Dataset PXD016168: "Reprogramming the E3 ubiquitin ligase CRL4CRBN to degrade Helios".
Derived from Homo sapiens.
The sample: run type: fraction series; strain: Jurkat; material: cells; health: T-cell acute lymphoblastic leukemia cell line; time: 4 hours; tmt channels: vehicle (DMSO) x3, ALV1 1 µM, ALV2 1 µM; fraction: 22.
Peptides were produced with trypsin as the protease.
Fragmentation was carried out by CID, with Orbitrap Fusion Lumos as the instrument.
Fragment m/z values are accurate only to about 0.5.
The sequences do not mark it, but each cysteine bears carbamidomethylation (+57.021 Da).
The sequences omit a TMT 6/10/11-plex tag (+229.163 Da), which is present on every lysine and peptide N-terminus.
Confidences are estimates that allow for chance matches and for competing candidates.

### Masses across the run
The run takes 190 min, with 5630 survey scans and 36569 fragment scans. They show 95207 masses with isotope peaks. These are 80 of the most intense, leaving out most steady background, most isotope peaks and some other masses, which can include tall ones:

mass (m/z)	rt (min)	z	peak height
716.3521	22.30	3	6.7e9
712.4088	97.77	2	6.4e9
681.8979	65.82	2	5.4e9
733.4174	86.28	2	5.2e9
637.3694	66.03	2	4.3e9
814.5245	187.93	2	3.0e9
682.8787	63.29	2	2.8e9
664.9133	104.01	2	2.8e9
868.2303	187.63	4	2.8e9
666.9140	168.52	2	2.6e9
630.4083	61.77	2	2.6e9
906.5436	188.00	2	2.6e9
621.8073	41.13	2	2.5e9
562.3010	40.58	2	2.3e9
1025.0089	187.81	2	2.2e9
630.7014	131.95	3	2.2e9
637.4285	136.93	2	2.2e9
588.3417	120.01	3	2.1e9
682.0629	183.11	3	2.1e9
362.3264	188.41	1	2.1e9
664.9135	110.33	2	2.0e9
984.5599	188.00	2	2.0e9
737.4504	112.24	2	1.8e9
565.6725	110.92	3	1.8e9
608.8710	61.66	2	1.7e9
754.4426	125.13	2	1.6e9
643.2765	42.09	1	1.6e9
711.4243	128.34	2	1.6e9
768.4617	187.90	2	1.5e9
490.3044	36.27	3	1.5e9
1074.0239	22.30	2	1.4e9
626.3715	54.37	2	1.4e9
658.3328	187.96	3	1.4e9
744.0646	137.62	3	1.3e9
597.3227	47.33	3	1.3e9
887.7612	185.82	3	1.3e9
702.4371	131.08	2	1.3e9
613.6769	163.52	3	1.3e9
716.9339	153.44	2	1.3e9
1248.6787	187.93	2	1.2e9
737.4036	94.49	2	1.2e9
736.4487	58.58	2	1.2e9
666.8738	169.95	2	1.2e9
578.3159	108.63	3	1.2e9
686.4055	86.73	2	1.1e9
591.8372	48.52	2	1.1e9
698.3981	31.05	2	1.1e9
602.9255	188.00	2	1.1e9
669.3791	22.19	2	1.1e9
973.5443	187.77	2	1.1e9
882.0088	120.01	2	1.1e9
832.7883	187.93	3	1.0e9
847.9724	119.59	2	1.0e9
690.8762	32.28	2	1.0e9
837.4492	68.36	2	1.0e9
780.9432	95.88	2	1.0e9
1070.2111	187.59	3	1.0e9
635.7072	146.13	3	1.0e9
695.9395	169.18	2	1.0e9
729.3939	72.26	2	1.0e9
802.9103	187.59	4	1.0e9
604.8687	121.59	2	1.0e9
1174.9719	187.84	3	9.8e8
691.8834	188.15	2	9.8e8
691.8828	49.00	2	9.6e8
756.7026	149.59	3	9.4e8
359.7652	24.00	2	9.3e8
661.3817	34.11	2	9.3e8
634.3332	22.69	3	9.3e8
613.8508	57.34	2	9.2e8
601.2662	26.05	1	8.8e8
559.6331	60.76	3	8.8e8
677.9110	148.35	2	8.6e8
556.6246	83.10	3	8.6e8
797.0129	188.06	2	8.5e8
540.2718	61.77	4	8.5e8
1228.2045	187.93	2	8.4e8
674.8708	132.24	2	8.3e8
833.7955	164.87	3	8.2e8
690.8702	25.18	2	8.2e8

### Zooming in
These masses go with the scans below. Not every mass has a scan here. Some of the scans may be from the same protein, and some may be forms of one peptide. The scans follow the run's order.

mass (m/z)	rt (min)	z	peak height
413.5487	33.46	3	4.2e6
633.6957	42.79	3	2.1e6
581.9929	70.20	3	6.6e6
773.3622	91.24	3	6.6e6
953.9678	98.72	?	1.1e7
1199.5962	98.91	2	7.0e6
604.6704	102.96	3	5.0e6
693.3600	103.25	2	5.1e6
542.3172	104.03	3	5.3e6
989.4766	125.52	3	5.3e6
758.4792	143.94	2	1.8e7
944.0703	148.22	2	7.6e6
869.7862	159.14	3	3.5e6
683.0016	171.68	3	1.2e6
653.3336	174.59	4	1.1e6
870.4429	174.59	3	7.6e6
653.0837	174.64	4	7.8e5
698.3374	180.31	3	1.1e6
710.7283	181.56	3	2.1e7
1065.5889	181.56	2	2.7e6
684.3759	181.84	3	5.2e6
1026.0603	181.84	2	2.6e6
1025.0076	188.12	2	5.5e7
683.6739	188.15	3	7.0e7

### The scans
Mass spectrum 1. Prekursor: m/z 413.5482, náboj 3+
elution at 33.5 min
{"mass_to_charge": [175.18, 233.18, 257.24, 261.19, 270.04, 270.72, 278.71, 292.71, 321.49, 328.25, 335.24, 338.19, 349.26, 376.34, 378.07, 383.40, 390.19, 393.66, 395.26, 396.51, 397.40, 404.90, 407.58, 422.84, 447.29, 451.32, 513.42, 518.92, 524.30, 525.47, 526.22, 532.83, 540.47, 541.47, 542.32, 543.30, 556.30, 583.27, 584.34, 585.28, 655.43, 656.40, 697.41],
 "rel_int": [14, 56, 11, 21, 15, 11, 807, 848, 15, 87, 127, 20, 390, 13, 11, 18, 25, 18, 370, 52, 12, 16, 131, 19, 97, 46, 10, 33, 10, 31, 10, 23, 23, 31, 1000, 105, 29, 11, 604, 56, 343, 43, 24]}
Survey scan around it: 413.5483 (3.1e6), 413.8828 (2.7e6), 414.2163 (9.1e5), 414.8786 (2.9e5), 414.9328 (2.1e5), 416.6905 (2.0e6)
Matched peaks: [(395.26, "y3"), (542.32, "y4"), (655.43, "y5"), (328.25, "y5++"), (390.19, "b1"), (447.29, "b2"), (584.34, "b3"), (292.71, "b3++"), (697.41, "b4"), (349.26, "b4++"), (451.32, "b6++"), (532.83, "b7++"), (556.30, "a3"), (407.58, "prec-H2O+++"), (543.30, "y4 iso1"), (585.28, "b3 iso1"), (656.40, "y5 iso1")]
Candidate: CGHLFGYR
Match confidence: 0.99
Could also be: none close

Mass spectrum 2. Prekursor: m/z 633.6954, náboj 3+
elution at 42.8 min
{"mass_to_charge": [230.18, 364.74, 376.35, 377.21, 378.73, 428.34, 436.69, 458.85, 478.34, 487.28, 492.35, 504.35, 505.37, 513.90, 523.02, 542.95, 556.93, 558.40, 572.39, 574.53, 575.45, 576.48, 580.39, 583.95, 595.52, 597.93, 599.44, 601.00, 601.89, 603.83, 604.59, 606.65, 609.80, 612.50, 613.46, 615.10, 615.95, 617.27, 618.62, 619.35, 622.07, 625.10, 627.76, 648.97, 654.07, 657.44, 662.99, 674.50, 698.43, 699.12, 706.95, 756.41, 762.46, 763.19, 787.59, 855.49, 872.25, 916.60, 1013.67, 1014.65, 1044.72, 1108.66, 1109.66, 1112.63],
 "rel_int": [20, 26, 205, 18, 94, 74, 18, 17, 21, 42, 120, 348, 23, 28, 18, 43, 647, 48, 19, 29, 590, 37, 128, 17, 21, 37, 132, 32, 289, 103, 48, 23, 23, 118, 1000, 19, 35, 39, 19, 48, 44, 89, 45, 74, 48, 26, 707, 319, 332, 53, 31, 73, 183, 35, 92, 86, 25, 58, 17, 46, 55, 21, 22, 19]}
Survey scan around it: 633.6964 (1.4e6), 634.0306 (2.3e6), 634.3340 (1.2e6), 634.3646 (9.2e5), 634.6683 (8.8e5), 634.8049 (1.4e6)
Matched peaks: [(376.35, "y1"), (504.35, "y2"), (575.45, "y3"), (674.50, "y4"), (787.59, "y5"), (916.60, "y6"), (1044.72, "y7"), (619.35, "b4"), (756.41, "b5"), (378.73, "b5++"), (855.49, "b6"), (492.35, "b7++"), (1112.63, "b8"), (556.93, "b8++"), (613.46, "b9++"), (662.99, "b10++"), (698.43, "b11++"), (762.46, "b12++"), (558.40, "y3-NH3"), (657.44, "y4-NH3"), (377.21, "y1 iso1"), (505.37, "y2 iso1"), (576.48, "y3 iso1")]
Candidate: NTSSHVQELVAQK
Match confidence: 0.99
Could also be: none close

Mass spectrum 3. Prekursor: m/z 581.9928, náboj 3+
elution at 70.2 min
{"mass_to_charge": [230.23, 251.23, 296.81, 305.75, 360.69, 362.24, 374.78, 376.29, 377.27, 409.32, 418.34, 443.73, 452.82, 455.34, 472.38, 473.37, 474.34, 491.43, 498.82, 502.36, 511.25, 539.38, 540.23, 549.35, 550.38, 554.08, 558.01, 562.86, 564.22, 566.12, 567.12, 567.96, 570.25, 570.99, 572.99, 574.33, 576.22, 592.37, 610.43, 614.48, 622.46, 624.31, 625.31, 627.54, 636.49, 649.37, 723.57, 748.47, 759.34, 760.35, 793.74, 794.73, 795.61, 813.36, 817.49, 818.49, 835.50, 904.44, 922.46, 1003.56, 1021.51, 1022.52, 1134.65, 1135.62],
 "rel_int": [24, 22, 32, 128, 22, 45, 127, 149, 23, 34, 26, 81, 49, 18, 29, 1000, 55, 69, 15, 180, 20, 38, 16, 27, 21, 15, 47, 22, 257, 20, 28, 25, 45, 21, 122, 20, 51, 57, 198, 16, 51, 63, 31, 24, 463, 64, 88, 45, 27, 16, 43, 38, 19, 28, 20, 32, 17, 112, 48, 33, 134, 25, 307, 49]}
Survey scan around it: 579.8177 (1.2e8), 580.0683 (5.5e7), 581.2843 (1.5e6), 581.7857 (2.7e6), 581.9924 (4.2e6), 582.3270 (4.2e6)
Matched peaks: [(376.29, "y1"), (473.37, "y2"), (610.43, "y3"), (305.75, "y3++"), (723.57, "y4"), (649.37, "b4"), (748.47, "b5"), (374.78, "b5++"), (835.50, "b6"), (418.34, "b6++"), (922.46, "b7"), (1021.51, "b8"), (511.25, "b8++"), (1134.65, "b9"), (636.49, "b10++"), (574.33, "b3-H2O"), (904.44, "b7-H2O"), (1003.56, "b8-H2O"), (502.36, "b8-H2O++"), (564.22, "a3"), (377.27, "y1 iso1"), (474.34, "y2 iso1"), (1022.52, "b8 iso1"), (1135.62, "b9 iso1")]
Candidate: CAMGVSSVIHPK
Match confidence: 0.99
Could also be: none close

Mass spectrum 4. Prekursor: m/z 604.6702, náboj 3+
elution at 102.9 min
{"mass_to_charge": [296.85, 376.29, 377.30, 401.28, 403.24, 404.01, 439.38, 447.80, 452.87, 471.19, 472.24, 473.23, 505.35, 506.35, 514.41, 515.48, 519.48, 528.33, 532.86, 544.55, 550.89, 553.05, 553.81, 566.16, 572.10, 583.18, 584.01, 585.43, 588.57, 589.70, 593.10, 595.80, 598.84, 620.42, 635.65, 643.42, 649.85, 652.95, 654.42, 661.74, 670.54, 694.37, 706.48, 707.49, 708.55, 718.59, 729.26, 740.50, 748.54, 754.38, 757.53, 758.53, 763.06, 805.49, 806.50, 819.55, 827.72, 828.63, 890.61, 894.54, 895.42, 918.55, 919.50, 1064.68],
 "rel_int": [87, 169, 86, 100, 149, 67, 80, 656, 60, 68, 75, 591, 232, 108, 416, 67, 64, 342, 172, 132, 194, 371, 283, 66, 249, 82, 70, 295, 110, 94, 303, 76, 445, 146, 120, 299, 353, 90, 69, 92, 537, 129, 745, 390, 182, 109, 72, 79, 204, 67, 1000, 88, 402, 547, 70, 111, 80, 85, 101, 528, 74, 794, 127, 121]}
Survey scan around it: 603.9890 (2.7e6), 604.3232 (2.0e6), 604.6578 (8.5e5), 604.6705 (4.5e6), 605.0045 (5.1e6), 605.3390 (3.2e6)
Matched peaks: [(401.28, "y3"), (514.41, "y4"), (643.42, "y5"), (757.53, "y6"), (894.54, "y7"), (447.80, "y7++"), (1064.68, "y9"), (532.86, "y9++"), (670.54, "y11++"), (473.23, "b2"), (620.42, "b3"), (748.54, "b4"), (805.49, "b5"), (918.55, "b6"), (528.33, "b7++"), (585.43, "b8++"), (649.85, "b9++"), (706.48, "b10++"), (763.06, "b11++"), (819.55, "b12++"), (740.50, "y6-NH3"), (519.48, "b7-H2O++"), (598.84, "prec-H2O+++"), (515.48, "y4 iso1"), (758.53, "y6 iso1"), (806.50, "b5 iso1"), (895.42, "y7 iso1"), (919.50, "b6 iso1")]
Candidate: QDFQGLHNELLLR
Match confidence: 0.99
Could also be: none close

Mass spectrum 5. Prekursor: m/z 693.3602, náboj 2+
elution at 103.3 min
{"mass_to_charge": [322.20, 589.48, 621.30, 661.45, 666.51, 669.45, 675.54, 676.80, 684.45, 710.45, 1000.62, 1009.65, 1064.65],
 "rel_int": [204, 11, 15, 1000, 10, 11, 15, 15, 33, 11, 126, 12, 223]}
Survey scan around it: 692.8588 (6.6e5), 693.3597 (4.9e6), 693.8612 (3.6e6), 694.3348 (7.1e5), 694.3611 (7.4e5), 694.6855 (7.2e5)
Matched peaks: [(322.20, "y2"), (710.45, "y5"), (1009.65, "y8"), (589.48, "b3"), (1064.65, "b7"), (684.45, "prec-H2O++")]
Candidate: M[Oxidation]LVSCIDFR
Match confidence: 0.99
Could also be: none close

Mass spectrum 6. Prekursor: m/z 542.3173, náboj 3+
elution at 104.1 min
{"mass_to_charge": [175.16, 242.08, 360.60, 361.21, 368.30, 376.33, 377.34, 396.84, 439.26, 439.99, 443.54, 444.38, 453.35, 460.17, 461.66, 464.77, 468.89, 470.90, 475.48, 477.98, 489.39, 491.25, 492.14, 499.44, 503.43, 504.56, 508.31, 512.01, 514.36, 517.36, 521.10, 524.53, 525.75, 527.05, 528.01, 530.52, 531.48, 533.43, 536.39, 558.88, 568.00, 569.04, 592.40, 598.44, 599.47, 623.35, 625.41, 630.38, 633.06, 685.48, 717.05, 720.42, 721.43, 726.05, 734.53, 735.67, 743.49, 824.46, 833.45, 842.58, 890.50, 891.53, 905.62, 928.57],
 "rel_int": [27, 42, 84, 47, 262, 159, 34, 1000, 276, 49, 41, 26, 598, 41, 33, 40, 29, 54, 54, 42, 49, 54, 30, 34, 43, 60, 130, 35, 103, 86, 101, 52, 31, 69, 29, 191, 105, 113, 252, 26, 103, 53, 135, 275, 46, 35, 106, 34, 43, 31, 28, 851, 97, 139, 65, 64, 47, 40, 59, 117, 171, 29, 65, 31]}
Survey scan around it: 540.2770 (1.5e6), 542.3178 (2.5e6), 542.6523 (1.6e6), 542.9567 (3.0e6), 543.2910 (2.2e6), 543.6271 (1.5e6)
Matched peaks: [(175.16, "y1"), (361.21, "y3"), (460.17, "y4"), (623.35, "y5"), (720.42, "y6"), (360.60, "y6++"), (833.45, "y7"), (890.50, "y8"), (514.36, "y9++"), (376.33, "y10+++"), (499.44, "b3"), (598.44, "b4"), (396.84, "b6++"), (905.62, "b7"), (453.35, "b7++"), (633.06, "b10++"), (726.05, "b12++"), (368.30, "b2-H2O or b5++"), (536.39, "prec-H2O+++"), (599.47, "b4 iso1"), (721.43, "y6 iso1"), (891.53, "y8 iso1")]
Candidate: VGLVHGLPYVADR
Match confidence: 0.99
Could also be: none close

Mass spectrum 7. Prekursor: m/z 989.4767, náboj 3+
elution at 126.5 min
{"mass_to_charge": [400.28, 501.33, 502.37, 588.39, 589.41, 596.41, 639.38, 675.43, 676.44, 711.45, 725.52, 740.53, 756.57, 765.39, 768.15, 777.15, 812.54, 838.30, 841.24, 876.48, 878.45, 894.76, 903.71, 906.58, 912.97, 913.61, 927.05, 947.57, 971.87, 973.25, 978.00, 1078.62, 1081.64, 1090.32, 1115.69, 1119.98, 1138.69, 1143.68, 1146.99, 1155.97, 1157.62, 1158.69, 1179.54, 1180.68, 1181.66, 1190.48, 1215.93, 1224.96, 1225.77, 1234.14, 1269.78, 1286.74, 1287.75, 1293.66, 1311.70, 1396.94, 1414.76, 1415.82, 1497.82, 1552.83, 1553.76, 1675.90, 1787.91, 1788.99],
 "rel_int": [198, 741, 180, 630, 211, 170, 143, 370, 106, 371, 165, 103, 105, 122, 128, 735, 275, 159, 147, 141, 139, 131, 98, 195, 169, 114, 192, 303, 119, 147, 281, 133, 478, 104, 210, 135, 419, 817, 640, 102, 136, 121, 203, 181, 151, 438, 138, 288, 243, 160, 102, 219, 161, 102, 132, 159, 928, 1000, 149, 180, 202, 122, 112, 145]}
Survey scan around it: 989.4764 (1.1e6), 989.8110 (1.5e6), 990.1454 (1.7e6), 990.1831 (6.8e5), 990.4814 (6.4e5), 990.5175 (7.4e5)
Matched peaks: [(501.33, "y4"), (588.39, "y5"), (675.43, "y6"), (1179.54, "y10"), (1552.83, "y13"), (777.15, "y13++"), (841.24, "y14++"), (400.28, "b2"), (596.41, "b4"), (725.52, "b5"), (1157.62, "b9"), (1286.74, "b10"), (1414.76, "b11"), (756.57, "b12++"), (838.30, "b13++"), (1787.91, "b14"), (894.76, "b14++"), (1090.32, "b17++"), (1146.99, "b18++"), (1190.48, "b19++"), (1396.94, "b23++"), (768.15, "y13-H2O++"), (913.61, "a7"), (502.37, "y4 iso1"), (589.41, "y5 iso1"), (676.44, "y6 iso1"), (1158.69, "b9 iso1"), (1180.68, "y10 iso1"), (1287.75, "b10 iso1"), (1415.82, "b11 iso1"), (1553.76, "y13 iso1"), (1788.99, "b14 iso1")]
Candidate: GIPVETDSEEQPYLEM[Oxidation]DLSSPQTR
Match confidence: 0.90
Could also be: none close

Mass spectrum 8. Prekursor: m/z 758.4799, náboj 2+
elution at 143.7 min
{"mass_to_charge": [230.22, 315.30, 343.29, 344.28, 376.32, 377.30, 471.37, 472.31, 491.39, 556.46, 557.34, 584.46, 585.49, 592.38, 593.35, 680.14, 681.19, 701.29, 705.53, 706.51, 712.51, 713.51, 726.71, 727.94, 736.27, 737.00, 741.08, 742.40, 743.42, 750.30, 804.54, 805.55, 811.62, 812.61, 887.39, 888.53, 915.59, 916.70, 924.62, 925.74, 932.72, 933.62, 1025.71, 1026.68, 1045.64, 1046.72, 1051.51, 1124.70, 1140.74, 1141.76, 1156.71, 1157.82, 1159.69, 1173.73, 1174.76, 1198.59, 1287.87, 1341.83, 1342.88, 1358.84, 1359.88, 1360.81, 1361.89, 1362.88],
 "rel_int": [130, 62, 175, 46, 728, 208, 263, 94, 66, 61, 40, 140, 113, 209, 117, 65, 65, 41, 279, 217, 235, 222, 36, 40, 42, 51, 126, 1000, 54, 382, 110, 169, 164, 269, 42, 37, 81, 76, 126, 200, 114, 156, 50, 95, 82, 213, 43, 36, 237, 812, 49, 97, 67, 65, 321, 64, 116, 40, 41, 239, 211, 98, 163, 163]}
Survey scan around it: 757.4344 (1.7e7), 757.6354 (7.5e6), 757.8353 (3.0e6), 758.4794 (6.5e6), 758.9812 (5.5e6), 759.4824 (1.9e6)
Matched peaks: [(376.32, "y1"), (491.39, "y2"), (592.38, "y3"), (705.53, "y4"), (804.54, "y5"), (932.72, "y6"), (1045.64, "y7"), (1173.73, "y8"), (343.29, "b1"), (471.37, "b2"), (584.46, "b3"), (712.51, "b4"), (811.62, "b5"), (924.62, "b6"), (1025.71, "b7"), (1140.74, "b8"), (915.59, "y6-NH3"), (1156.71, "y8-NH3"), (315.30, "a1"), (556.46, "a3"), (377.30, "y1 iso1"), (472.31, "b2 iso1")]
Candidate: LQLQVLTDK
Match confidence: 0.99
Could also be: none close

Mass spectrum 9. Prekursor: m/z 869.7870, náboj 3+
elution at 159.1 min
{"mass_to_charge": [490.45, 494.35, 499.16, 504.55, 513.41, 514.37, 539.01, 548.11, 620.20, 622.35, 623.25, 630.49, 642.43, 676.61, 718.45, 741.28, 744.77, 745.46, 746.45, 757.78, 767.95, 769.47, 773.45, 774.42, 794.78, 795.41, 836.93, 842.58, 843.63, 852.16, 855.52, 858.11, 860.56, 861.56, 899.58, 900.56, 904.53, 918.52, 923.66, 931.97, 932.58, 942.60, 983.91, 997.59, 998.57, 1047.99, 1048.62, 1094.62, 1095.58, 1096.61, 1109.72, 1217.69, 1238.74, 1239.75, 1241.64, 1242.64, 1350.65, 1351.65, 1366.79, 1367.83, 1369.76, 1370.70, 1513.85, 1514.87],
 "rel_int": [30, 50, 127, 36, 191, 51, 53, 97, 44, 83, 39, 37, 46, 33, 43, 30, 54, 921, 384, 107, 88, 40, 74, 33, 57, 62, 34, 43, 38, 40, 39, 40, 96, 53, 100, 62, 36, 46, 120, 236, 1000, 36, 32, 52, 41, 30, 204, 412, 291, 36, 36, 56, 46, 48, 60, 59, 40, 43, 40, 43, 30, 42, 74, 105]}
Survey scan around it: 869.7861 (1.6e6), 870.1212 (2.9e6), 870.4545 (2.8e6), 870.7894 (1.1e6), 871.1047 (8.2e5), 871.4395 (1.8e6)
Matched peaks: [(513.41, "y4"), (642.43, "y5"), (773.45, "y6"), (860.56, "y7"), (997.59, "y8"), (1094.62, "y9"), (548.11, "y9++"), (1241.64, "y10"), (1369.76, "y11"), (931.97, "y16++"), (630.49, "b4"), (745.46, "b5"), (842.58, "b6"), (899.58, "b7"), (1109.72, "b9"), (1238.74, "b10"), (1366.79, "b11"), (1513.85, "b12"), (757.78, "b12++"), (1047.99, "b17++"), (499.16, "y8++ or b8++"), (514.37, "y4 iso1"), (746.45, "b5 iso1"), (774.42, "y6 iso1"), (861.56, "y7 iso1"), (900.56, "b7 iso1"), (998.57, "y8 iso1"), (1095.58, "y9 iso1")]
Candidate: TVSLDPGPLEQFPHSMEPQLR
Match confidence: 0.99
Could also be: none close

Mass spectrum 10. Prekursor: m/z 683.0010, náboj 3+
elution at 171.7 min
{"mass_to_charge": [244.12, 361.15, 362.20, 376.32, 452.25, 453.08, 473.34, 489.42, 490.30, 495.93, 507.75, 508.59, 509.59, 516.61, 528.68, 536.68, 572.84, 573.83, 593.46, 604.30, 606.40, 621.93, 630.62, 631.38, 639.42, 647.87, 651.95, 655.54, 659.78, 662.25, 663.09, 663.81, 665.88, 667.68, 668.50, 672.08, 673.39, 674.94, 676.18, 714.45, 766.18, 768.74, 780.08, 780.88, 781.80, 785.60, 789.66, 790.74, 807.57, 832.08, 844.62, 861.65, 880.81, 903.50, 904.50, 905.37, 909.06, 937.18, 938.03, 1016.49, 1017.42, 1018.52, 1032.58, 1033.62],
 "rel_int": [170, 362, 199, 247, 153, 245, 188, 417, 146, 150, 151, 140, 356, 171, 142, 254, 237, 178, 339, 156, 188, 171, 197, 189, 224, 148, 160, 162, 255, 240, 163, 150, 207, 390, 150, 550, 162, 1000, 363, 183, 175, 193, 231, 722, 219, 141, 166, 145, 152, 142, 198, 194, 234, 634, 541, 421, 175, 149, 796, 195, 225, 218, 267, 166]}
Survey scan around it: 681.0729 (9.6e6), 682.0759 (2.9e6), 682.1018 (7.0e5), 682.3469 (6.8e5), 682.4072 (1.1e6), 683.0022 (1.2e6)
Matched peaks: [(361.15, "y2"), (489.42, "y3"), (516.61, "y7++"), (663.81, "y10++"), (785.60, "y12++"), (593.46, "b3"), (1016.49, "b7"), (630.62, "b9++"), (780.08, "b11++"), (937.18, "b13++"), (572.84, "y8++ or b8++"), (903.50, "y6 or b6"), (490.30, "y3 iso1")]
Candidate: M[Oxidation]TDQE[Dehydrated]AIQDLWQWR
Match confidence: 0.45
Could also be: M[Oxidation]TD[Dehydrated]QEAIQDLWQWR (prob. 0.25); M[Oxidation]T[Dehydrated]DQEAIQDLWQWR (prob. 0.15)

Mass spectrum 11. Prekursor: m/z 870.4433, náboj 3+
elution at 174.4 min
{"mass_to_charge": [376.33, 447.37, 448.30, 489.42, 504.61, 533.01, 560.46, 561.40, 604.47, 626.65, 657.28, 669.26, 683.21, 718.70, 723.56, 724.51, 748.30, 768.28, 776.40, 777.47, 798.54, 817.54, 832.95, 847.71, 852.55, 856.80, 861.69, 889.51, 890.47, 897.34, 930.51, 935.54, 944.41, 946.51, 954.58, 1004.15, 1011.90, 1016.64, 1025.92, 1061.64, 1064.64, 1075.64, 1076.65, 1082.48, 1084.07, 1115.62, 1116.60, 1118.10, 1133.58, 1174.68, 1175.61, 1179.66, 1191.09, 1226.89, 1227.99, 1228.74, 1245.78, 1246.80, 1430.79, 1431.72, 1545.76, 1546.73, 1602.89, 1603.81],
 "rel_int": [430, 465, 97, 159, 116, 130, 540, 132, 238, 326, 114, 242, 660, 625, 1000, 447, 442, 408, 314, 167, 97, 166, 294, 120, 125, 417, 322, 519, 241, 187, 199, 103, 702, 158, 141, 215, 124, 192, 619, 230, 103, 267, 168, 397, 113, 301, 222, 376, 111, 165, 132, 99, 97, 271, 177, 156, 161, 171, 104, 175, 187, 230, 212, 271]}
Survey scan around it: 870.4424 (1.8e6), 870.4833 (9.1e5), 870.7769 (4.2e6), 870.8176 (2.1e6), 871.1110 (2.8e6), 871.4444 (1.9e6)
Matched peaks: [(376.33, "y1"), (447.37, "y2"), (560.46, "y3"), (723.56, "y4"), (504.61, "y6++"), (1064.64, "y7"), (533.01, "y7++"), (1179.66, "y8"), (748.30, "y10++"), (776.40, "b5"), (889.51, "b6"), (1115.62, "b8"), (1430.79, "b10"), (1545.76, "b11"), (1602.89, "b12"), (944.41, "b14++"), (1025.92, "b15++"), (1082.48, "b16++"), (1016.64, "b15-H2O++"), (448.30, "y2 iso1"), (561.40, "y3 iso1"), (724.51, "y4 iso1"), (777.47, "b5 iso1"), (890.47, "b6 iso1"), (1116.60, "b8 iso1")]
Candidate: DVTACLPEWEDGHFYLAK
Match confidence: 0.99
Could also be: none close

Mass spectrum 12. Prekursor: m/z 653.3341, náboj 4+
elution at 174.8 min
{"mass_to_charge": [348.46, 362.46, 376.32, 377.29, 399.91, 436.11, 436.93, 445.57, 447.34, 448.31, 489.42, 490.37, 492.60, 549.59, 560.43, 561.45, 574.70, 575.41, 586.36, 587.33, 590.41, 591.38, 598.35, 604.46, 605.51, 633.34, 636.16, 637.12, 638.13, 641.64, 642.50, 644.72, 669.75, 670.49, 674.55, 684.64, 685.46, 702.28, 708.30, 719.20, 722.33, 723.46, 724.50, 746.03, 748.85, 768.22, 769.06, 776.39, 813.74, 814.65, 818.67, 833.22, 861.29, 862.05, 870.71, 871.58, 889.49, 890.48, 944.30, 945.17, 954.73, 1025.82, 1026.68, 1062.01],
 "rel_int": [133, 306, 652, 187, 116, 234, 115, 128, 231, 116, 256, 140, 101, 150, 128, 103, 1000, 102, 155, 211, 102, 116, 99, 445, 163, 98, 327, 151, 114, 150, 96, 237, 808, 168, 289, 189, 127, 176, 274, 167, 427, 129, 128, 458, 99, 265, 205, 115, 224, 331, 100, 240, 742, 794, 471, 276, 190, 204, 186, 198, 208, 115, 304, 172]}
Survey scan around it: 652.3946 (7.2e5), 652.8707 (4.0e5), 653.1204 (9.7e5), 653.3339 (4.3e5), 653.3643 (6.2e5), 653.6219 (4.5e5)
Matched peaks: [(376.32, "y1"), (447.34, "y2"), (560.43, "y3"), (362.46, "y4++"), (861.29, "y12++"), (574.70, "y12+++"), (776.39, "b5"), (889.49, "b6"), (944.30, "b14++"), (1025.82, "b15++"), (598.35, "b4-H2O"), (870.71, "y5 or b13++"), (377.29, "y1 iso1")]
Candidate: DVTACLPEWEDGHFYLAK as its M+1 isotope
Match confidence: 0.99
Could also be: none close

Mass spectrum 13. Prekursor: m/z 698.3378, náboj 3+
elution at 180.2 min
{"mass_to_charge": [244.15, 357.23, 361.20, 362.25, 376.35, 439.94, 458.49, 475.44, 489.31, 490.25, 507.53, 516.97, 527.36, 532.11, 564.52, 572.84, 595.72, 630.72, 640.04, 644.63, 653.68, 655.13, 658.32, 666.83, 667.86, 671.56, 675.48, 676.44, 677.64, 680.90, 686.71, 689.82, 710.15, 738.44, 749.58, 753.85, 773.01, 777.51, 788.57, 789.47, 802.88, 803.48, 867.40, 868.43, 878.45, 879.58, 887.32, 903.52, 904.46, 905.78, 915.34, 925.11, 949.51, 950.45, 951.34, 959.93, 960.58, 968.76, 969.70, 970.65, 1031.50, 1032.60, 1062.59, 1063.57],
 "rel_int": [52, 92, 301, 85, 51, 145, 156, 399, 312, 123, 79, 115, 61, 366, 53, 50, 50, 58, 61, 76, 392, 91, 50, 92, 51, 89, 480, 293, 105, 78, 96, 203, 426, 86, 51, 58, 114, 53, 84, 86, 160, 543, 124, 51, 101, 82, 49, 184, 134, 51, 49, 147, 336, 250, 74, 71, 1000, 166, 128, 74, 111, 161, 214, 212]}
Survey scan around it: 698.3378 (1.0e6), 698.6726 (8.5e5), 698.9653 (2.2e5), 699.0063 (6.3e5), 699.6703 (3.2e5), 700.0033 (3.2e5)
Matched peaks: [(361.20, "y2"), (489.31, "y3"), (675.48, "y4"), (788.57, "y5"), (903.52, "y6"), (1031.50, "y7"), (572.84, "y8++"), (878.45, "b5"), (439.94, "b5++"), (949.51, "b6"), (475.44, "b6++"), (1062.59, "b7"), (532.11, "b7++"), (653.68, "b9++"), (710.15, "b10++"), (802.88, "b11++"), (959.93, "b13++"), (658.32, "y4-NH3"), (362.25, "y2 iso1"), (490.25, "y3 iso1"), (904.46, "y6 iso1"), (950.45, "b6 iso1")]
Candidate: M[Oxidation]T[Formyl]DQEAIQDLWQWR
Match confidence: 0.85
Could also be: none close

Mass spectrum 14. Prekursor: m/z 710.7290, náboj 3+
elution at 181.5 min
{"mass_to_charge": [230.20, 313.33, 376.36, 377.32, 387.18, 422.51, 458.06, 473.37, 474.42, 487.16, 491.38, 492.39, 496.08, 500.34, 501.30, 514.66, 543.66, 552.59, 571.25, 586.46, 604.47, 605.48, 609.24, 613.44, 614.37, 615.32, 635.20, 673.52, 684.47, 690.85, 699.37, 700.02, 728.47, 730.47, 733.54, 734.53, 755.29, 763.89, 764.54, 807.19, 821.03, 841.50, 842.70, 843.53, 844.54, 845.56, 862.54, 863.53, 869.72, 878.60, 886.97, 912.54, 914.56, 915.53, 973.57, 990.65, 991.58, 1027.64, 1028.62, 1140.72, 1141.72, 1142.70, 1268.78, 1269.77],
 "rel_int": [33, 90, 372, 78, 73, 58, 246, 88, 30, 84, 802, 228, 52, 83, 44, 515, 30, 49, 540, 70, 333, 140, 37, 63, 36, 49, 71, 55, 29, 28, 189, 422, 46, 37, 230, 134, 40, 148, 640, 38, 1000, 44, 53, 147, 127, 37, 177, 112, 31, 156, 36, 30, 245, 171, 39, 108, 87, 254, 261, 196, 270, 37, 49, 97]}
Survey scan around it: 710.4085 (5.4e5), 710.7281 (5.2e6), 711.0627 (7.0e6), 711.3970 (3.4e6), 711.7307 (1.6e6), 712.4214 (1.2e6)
Matched peaks: [(376.36, "y1"), (491.38, "y2"), (604.47, "y3"), (733.54, "y4"), (862.54, "y5"), (990.65, "y6"), (496.08, "y6++"), (552.59, "y7++"), (673.52, "b4"), (730.47, "b5"), (843.53, "b6"), (914.56, "b7"), (458.06, "b7++"), (1027.64, "b8"), (514.66, "b8++"), (1140.72, "b9"), (571.25, "b9++"), (1268.78, "b10"), (699.37, "b11++"), (763.89, "b12++"), (473.37, "y2-H2O"), (586.46, "y3-H2O"), (973.57, "y6-NH3"), (1269.77, "y9-H2O"), (377.32, "y1 iso1"), (492.39, "y2 iso1"), (605.48, "y3 iso1"), (734.53, "y4 iso1"), (863.53, "y5 iso1"), (991.58, "y6 iso1")]
Candidate: ANEEGLALLQEEIDK
Match confidence: 0.99
Could also be: none close

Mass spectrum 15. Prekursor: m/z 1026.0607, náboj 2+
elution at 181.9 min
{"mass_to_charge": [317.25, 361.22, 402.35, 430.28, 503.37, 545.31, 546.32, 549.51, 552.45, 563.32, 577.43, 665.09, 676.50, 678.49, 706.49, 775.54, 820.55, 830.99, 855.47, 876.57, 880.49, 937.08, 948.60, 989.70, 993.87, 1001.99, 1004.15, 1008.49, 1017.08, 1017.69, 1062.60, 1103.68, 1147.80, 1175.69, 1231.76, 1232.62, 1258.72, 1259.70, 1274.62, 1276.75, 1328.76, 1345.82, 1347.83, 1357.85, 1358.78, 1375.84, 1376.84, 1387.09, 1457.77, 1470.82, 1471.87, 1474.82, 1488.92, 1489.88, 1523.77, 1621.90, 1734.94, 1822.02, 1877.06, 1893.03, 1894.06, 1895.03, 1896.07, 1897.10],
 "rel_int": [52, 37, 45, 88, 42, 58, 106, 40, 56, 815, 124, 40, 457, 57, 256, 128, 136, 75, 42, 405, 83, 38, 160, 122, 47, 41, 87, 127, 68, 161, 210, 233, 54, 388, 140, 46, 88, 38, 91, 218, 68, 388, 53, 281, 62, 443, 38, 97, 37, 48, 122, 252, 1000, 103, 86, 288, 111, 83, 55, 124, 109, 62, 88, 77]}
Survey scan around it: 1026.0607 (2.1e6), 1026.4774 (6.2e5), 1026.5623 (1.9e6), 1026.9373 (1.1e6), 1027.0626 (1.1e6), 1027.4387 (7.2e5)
Matched peaks: [(563.32, "y5"), (676.50, "y6"), (775.54, "y7"), (876.57, "y8"), (989.70, "y9"), (1103.68, "y10"), (552.45, "y10++"), (1231.76, "y11"), (1345.82, "y12"), (1474.82, "y13"), (1621.90, "y14"), (1734.94, "y15"), (317.25, "b1"), (430.28, "b2"), (577.43, "b3"), (706.49, "b4"), (820.55, "b5"), (948.60, "b6"), (1062.60, "b7"), (1175.69, "b8"), (1276.75, "b9"), (1375.84, "b10"), (1488.92, "b11"), (1877.06, "b15"), (361.22, "y3-H2O"), (545.31, "y5-H2O"), (546.32, "y5-NH3"), (1328.76, "y12-NH3"), (1457.77, "y13-NH3"), (1258.72, "b9-H2O"), (1357.85, "b10-H2O"), (1470.82, "b11-H2O"), (1471.87, "b11-NH3"), (402.35, "a2"), (549.51, "a3"), (678.49, "a4"), (1147.80, "a8"), (1347.83, "a10"), (1017.08, "prec-H2O++"), (1232.62, "y11 iso1"), (1376.84, "b10 iso1"), (1489.88, "b11 iso1")]
Candidate: SLFENQNITVIPSGFR
Match confidence: 0.99
Could also be: none close

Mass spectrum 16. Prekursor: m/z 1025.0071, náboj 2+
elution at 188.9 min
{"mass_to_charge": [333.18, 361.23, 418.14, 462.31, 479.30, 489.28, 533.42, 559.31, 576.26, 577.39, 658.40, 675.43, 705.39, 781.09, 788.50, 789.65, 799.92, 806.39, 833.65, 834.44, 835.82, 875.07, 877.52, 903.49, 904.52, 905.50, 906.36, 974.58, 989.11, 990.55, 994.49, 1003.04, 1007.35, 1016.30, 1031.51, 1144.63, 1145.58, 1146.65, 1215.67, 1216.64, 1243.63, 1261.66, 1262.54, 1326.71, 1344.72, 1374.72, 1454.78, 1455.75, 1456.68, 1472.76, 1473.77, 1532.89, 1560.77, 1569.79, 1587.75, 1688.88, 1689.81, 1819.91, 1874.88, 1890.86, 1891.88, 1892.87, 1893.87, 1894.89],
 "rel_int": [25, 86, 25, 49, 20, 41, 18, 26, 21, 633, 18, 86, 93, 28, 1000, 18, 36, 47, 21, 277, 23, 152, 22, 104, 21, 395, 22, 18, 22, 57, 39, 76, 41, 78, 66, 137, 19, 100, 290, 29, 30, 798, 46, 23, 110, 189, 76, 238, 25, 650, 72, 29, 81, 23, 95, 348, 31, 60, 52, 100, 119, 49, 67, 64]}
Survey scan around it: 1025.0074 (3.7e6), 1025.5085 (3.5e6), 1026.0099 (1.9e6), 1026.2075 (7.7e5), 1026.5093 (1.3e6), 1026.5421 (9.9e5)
Against scan 13, the neutral mass is about 43.99 Da lighter. Shared peaks include that scan's y3, y4, y5, y6 and y7. Moved by the same mass: that scan's b5 to 834.44, b6 to 905.50.
Matched peaks: [(489.28, "y3"), (675.43, "y4"), (788.50, "y5"), (903.49, "y6"), (1031.51, "y7"), (1144.63, "y8"), (1215.67, "y9"), (1344.72, "y10"), (1472.76, "y11"), (1587.75, "y12"), (1688.88, "y13"), (462.31, "b2"), (577.39, "b3"), (705.39, "b4"), (834.44, "b5"), (905.50, "b6"), (1146.65, "b8"), (1261.66, "b9"), (1374.72, "b10"), (1560.77, "b11"), (1874.88, "b13"), (658.40, "y4-NH3"), (1326.71, "y10-H2O"), (1454.78, "y11-H2O"), (1455.75, "y11-NH3"), (1569.79, "y12-H2O"), (559.31, "b3-H2O"), (1243.63, "b9-H2O"), (333.18, "a1"), (806.39, "a5"), (877.52, "a6"), (990.55, "a7"), (1532.89, "a11"), (361.23, "y2 or b1"), (789.65, "y5 iso1"), (904.52, "y6 iso1"), (906.36, "b6 iso1"), (1145.58, "y8 iso1"), (1216.64, "y9 iso1"), (1262.54, "b9 iso1"), (1456.68, "y11-NH3 iso1"), (1473.77, "y11 iso1"), (1689.81, "y13 iso1")]
Candidate: MTDQEAIQDLWQWR
Match confidence: 0.99
Could also be: none close

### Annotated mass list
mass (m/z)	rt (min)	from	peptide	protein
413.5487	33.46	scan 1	CGHLFGYR	RFWD3
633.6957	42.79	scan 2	NTSSHVQELVAQK	RFWD3
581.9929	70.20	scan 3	CAMGVSSVIHPK	CPOX
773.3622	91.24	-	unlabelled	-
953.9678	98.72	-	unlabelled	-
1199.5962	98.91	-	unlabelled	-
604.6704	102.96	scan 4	QDFQGLHNELLLR	ATR
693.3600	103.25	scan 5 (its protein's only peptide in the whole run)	M[Oxidation]LVSCIDFR	ENOSF1 (rests on one peptide)
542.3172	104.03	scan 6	VGLVHGLPYVADR	UGCG
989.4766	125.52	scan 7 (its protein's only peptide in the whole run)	GIPVETDSEEQPYLEM[Oxidation]DLSSPQTR	CASP8 (rests on one peptide)
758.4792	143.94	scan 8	LQLQVLTDK	RFWD3
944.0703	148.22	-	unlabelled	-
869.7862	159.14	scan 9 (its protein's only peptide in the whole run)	TVSLDPGPLEQFPHSMEPQLR	MRTO4 (rests on one peptide)
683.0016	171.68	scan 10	M[Oxidation]TDQE[Dehydrated]AIQDLWQWR (site uncertain)	NPM1
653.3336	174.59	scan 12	DVTACLPEWEDGHFYLAK as its M+1 isotope	ATR
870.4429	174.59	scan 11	DVTACLPEWEDGHFYLAK	ATR
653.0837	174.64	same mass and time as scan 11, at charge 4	DVTACLPEWEDGHFYLAK	ATR
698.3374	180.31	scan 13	M[Oxidation]T[Formyl]DQEAIQDLWQWR	NPM1
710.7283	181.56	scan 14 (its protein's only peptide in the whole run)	ANEEGLALLQEEIDK	CENPQ (rests on one peptide)
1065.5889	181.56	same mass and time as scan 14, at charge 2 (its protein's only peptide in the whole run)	ANEEGLALLQEEIDK	CENPQ (rests on one peptide)
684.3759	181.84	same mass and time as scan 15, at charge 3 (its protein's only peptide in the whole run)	SLFENQNITVIPSGFR	L3MBTL3 (rests on one peptide)
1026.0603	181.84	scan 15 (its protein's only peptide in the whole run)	SLFENQNITVIPSGFR	L3MBTL3 (rests on one peptide)
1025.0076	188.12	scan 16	MTDQEAIQDLWQWR	NPM1
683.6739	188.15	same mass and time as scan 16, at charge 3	MTDQEAIQDLWQWR	NPM1

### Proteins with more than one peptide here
- Scans 1, 2 and 8: 3 peptides of E3 ubiquitin-protein ligase RFWD3 (RFWD3, Q6PCD5). These scans cover residues 307-314, 381-389 and 571-583 of its 774 residues.
- Scans 4, 11 and 12: 2 peptides of Serine/threonine-protein kinase ATR (ATR, Q13535). These scans cover residues 1070-1082 and 2027-2044 of its 2644 residues.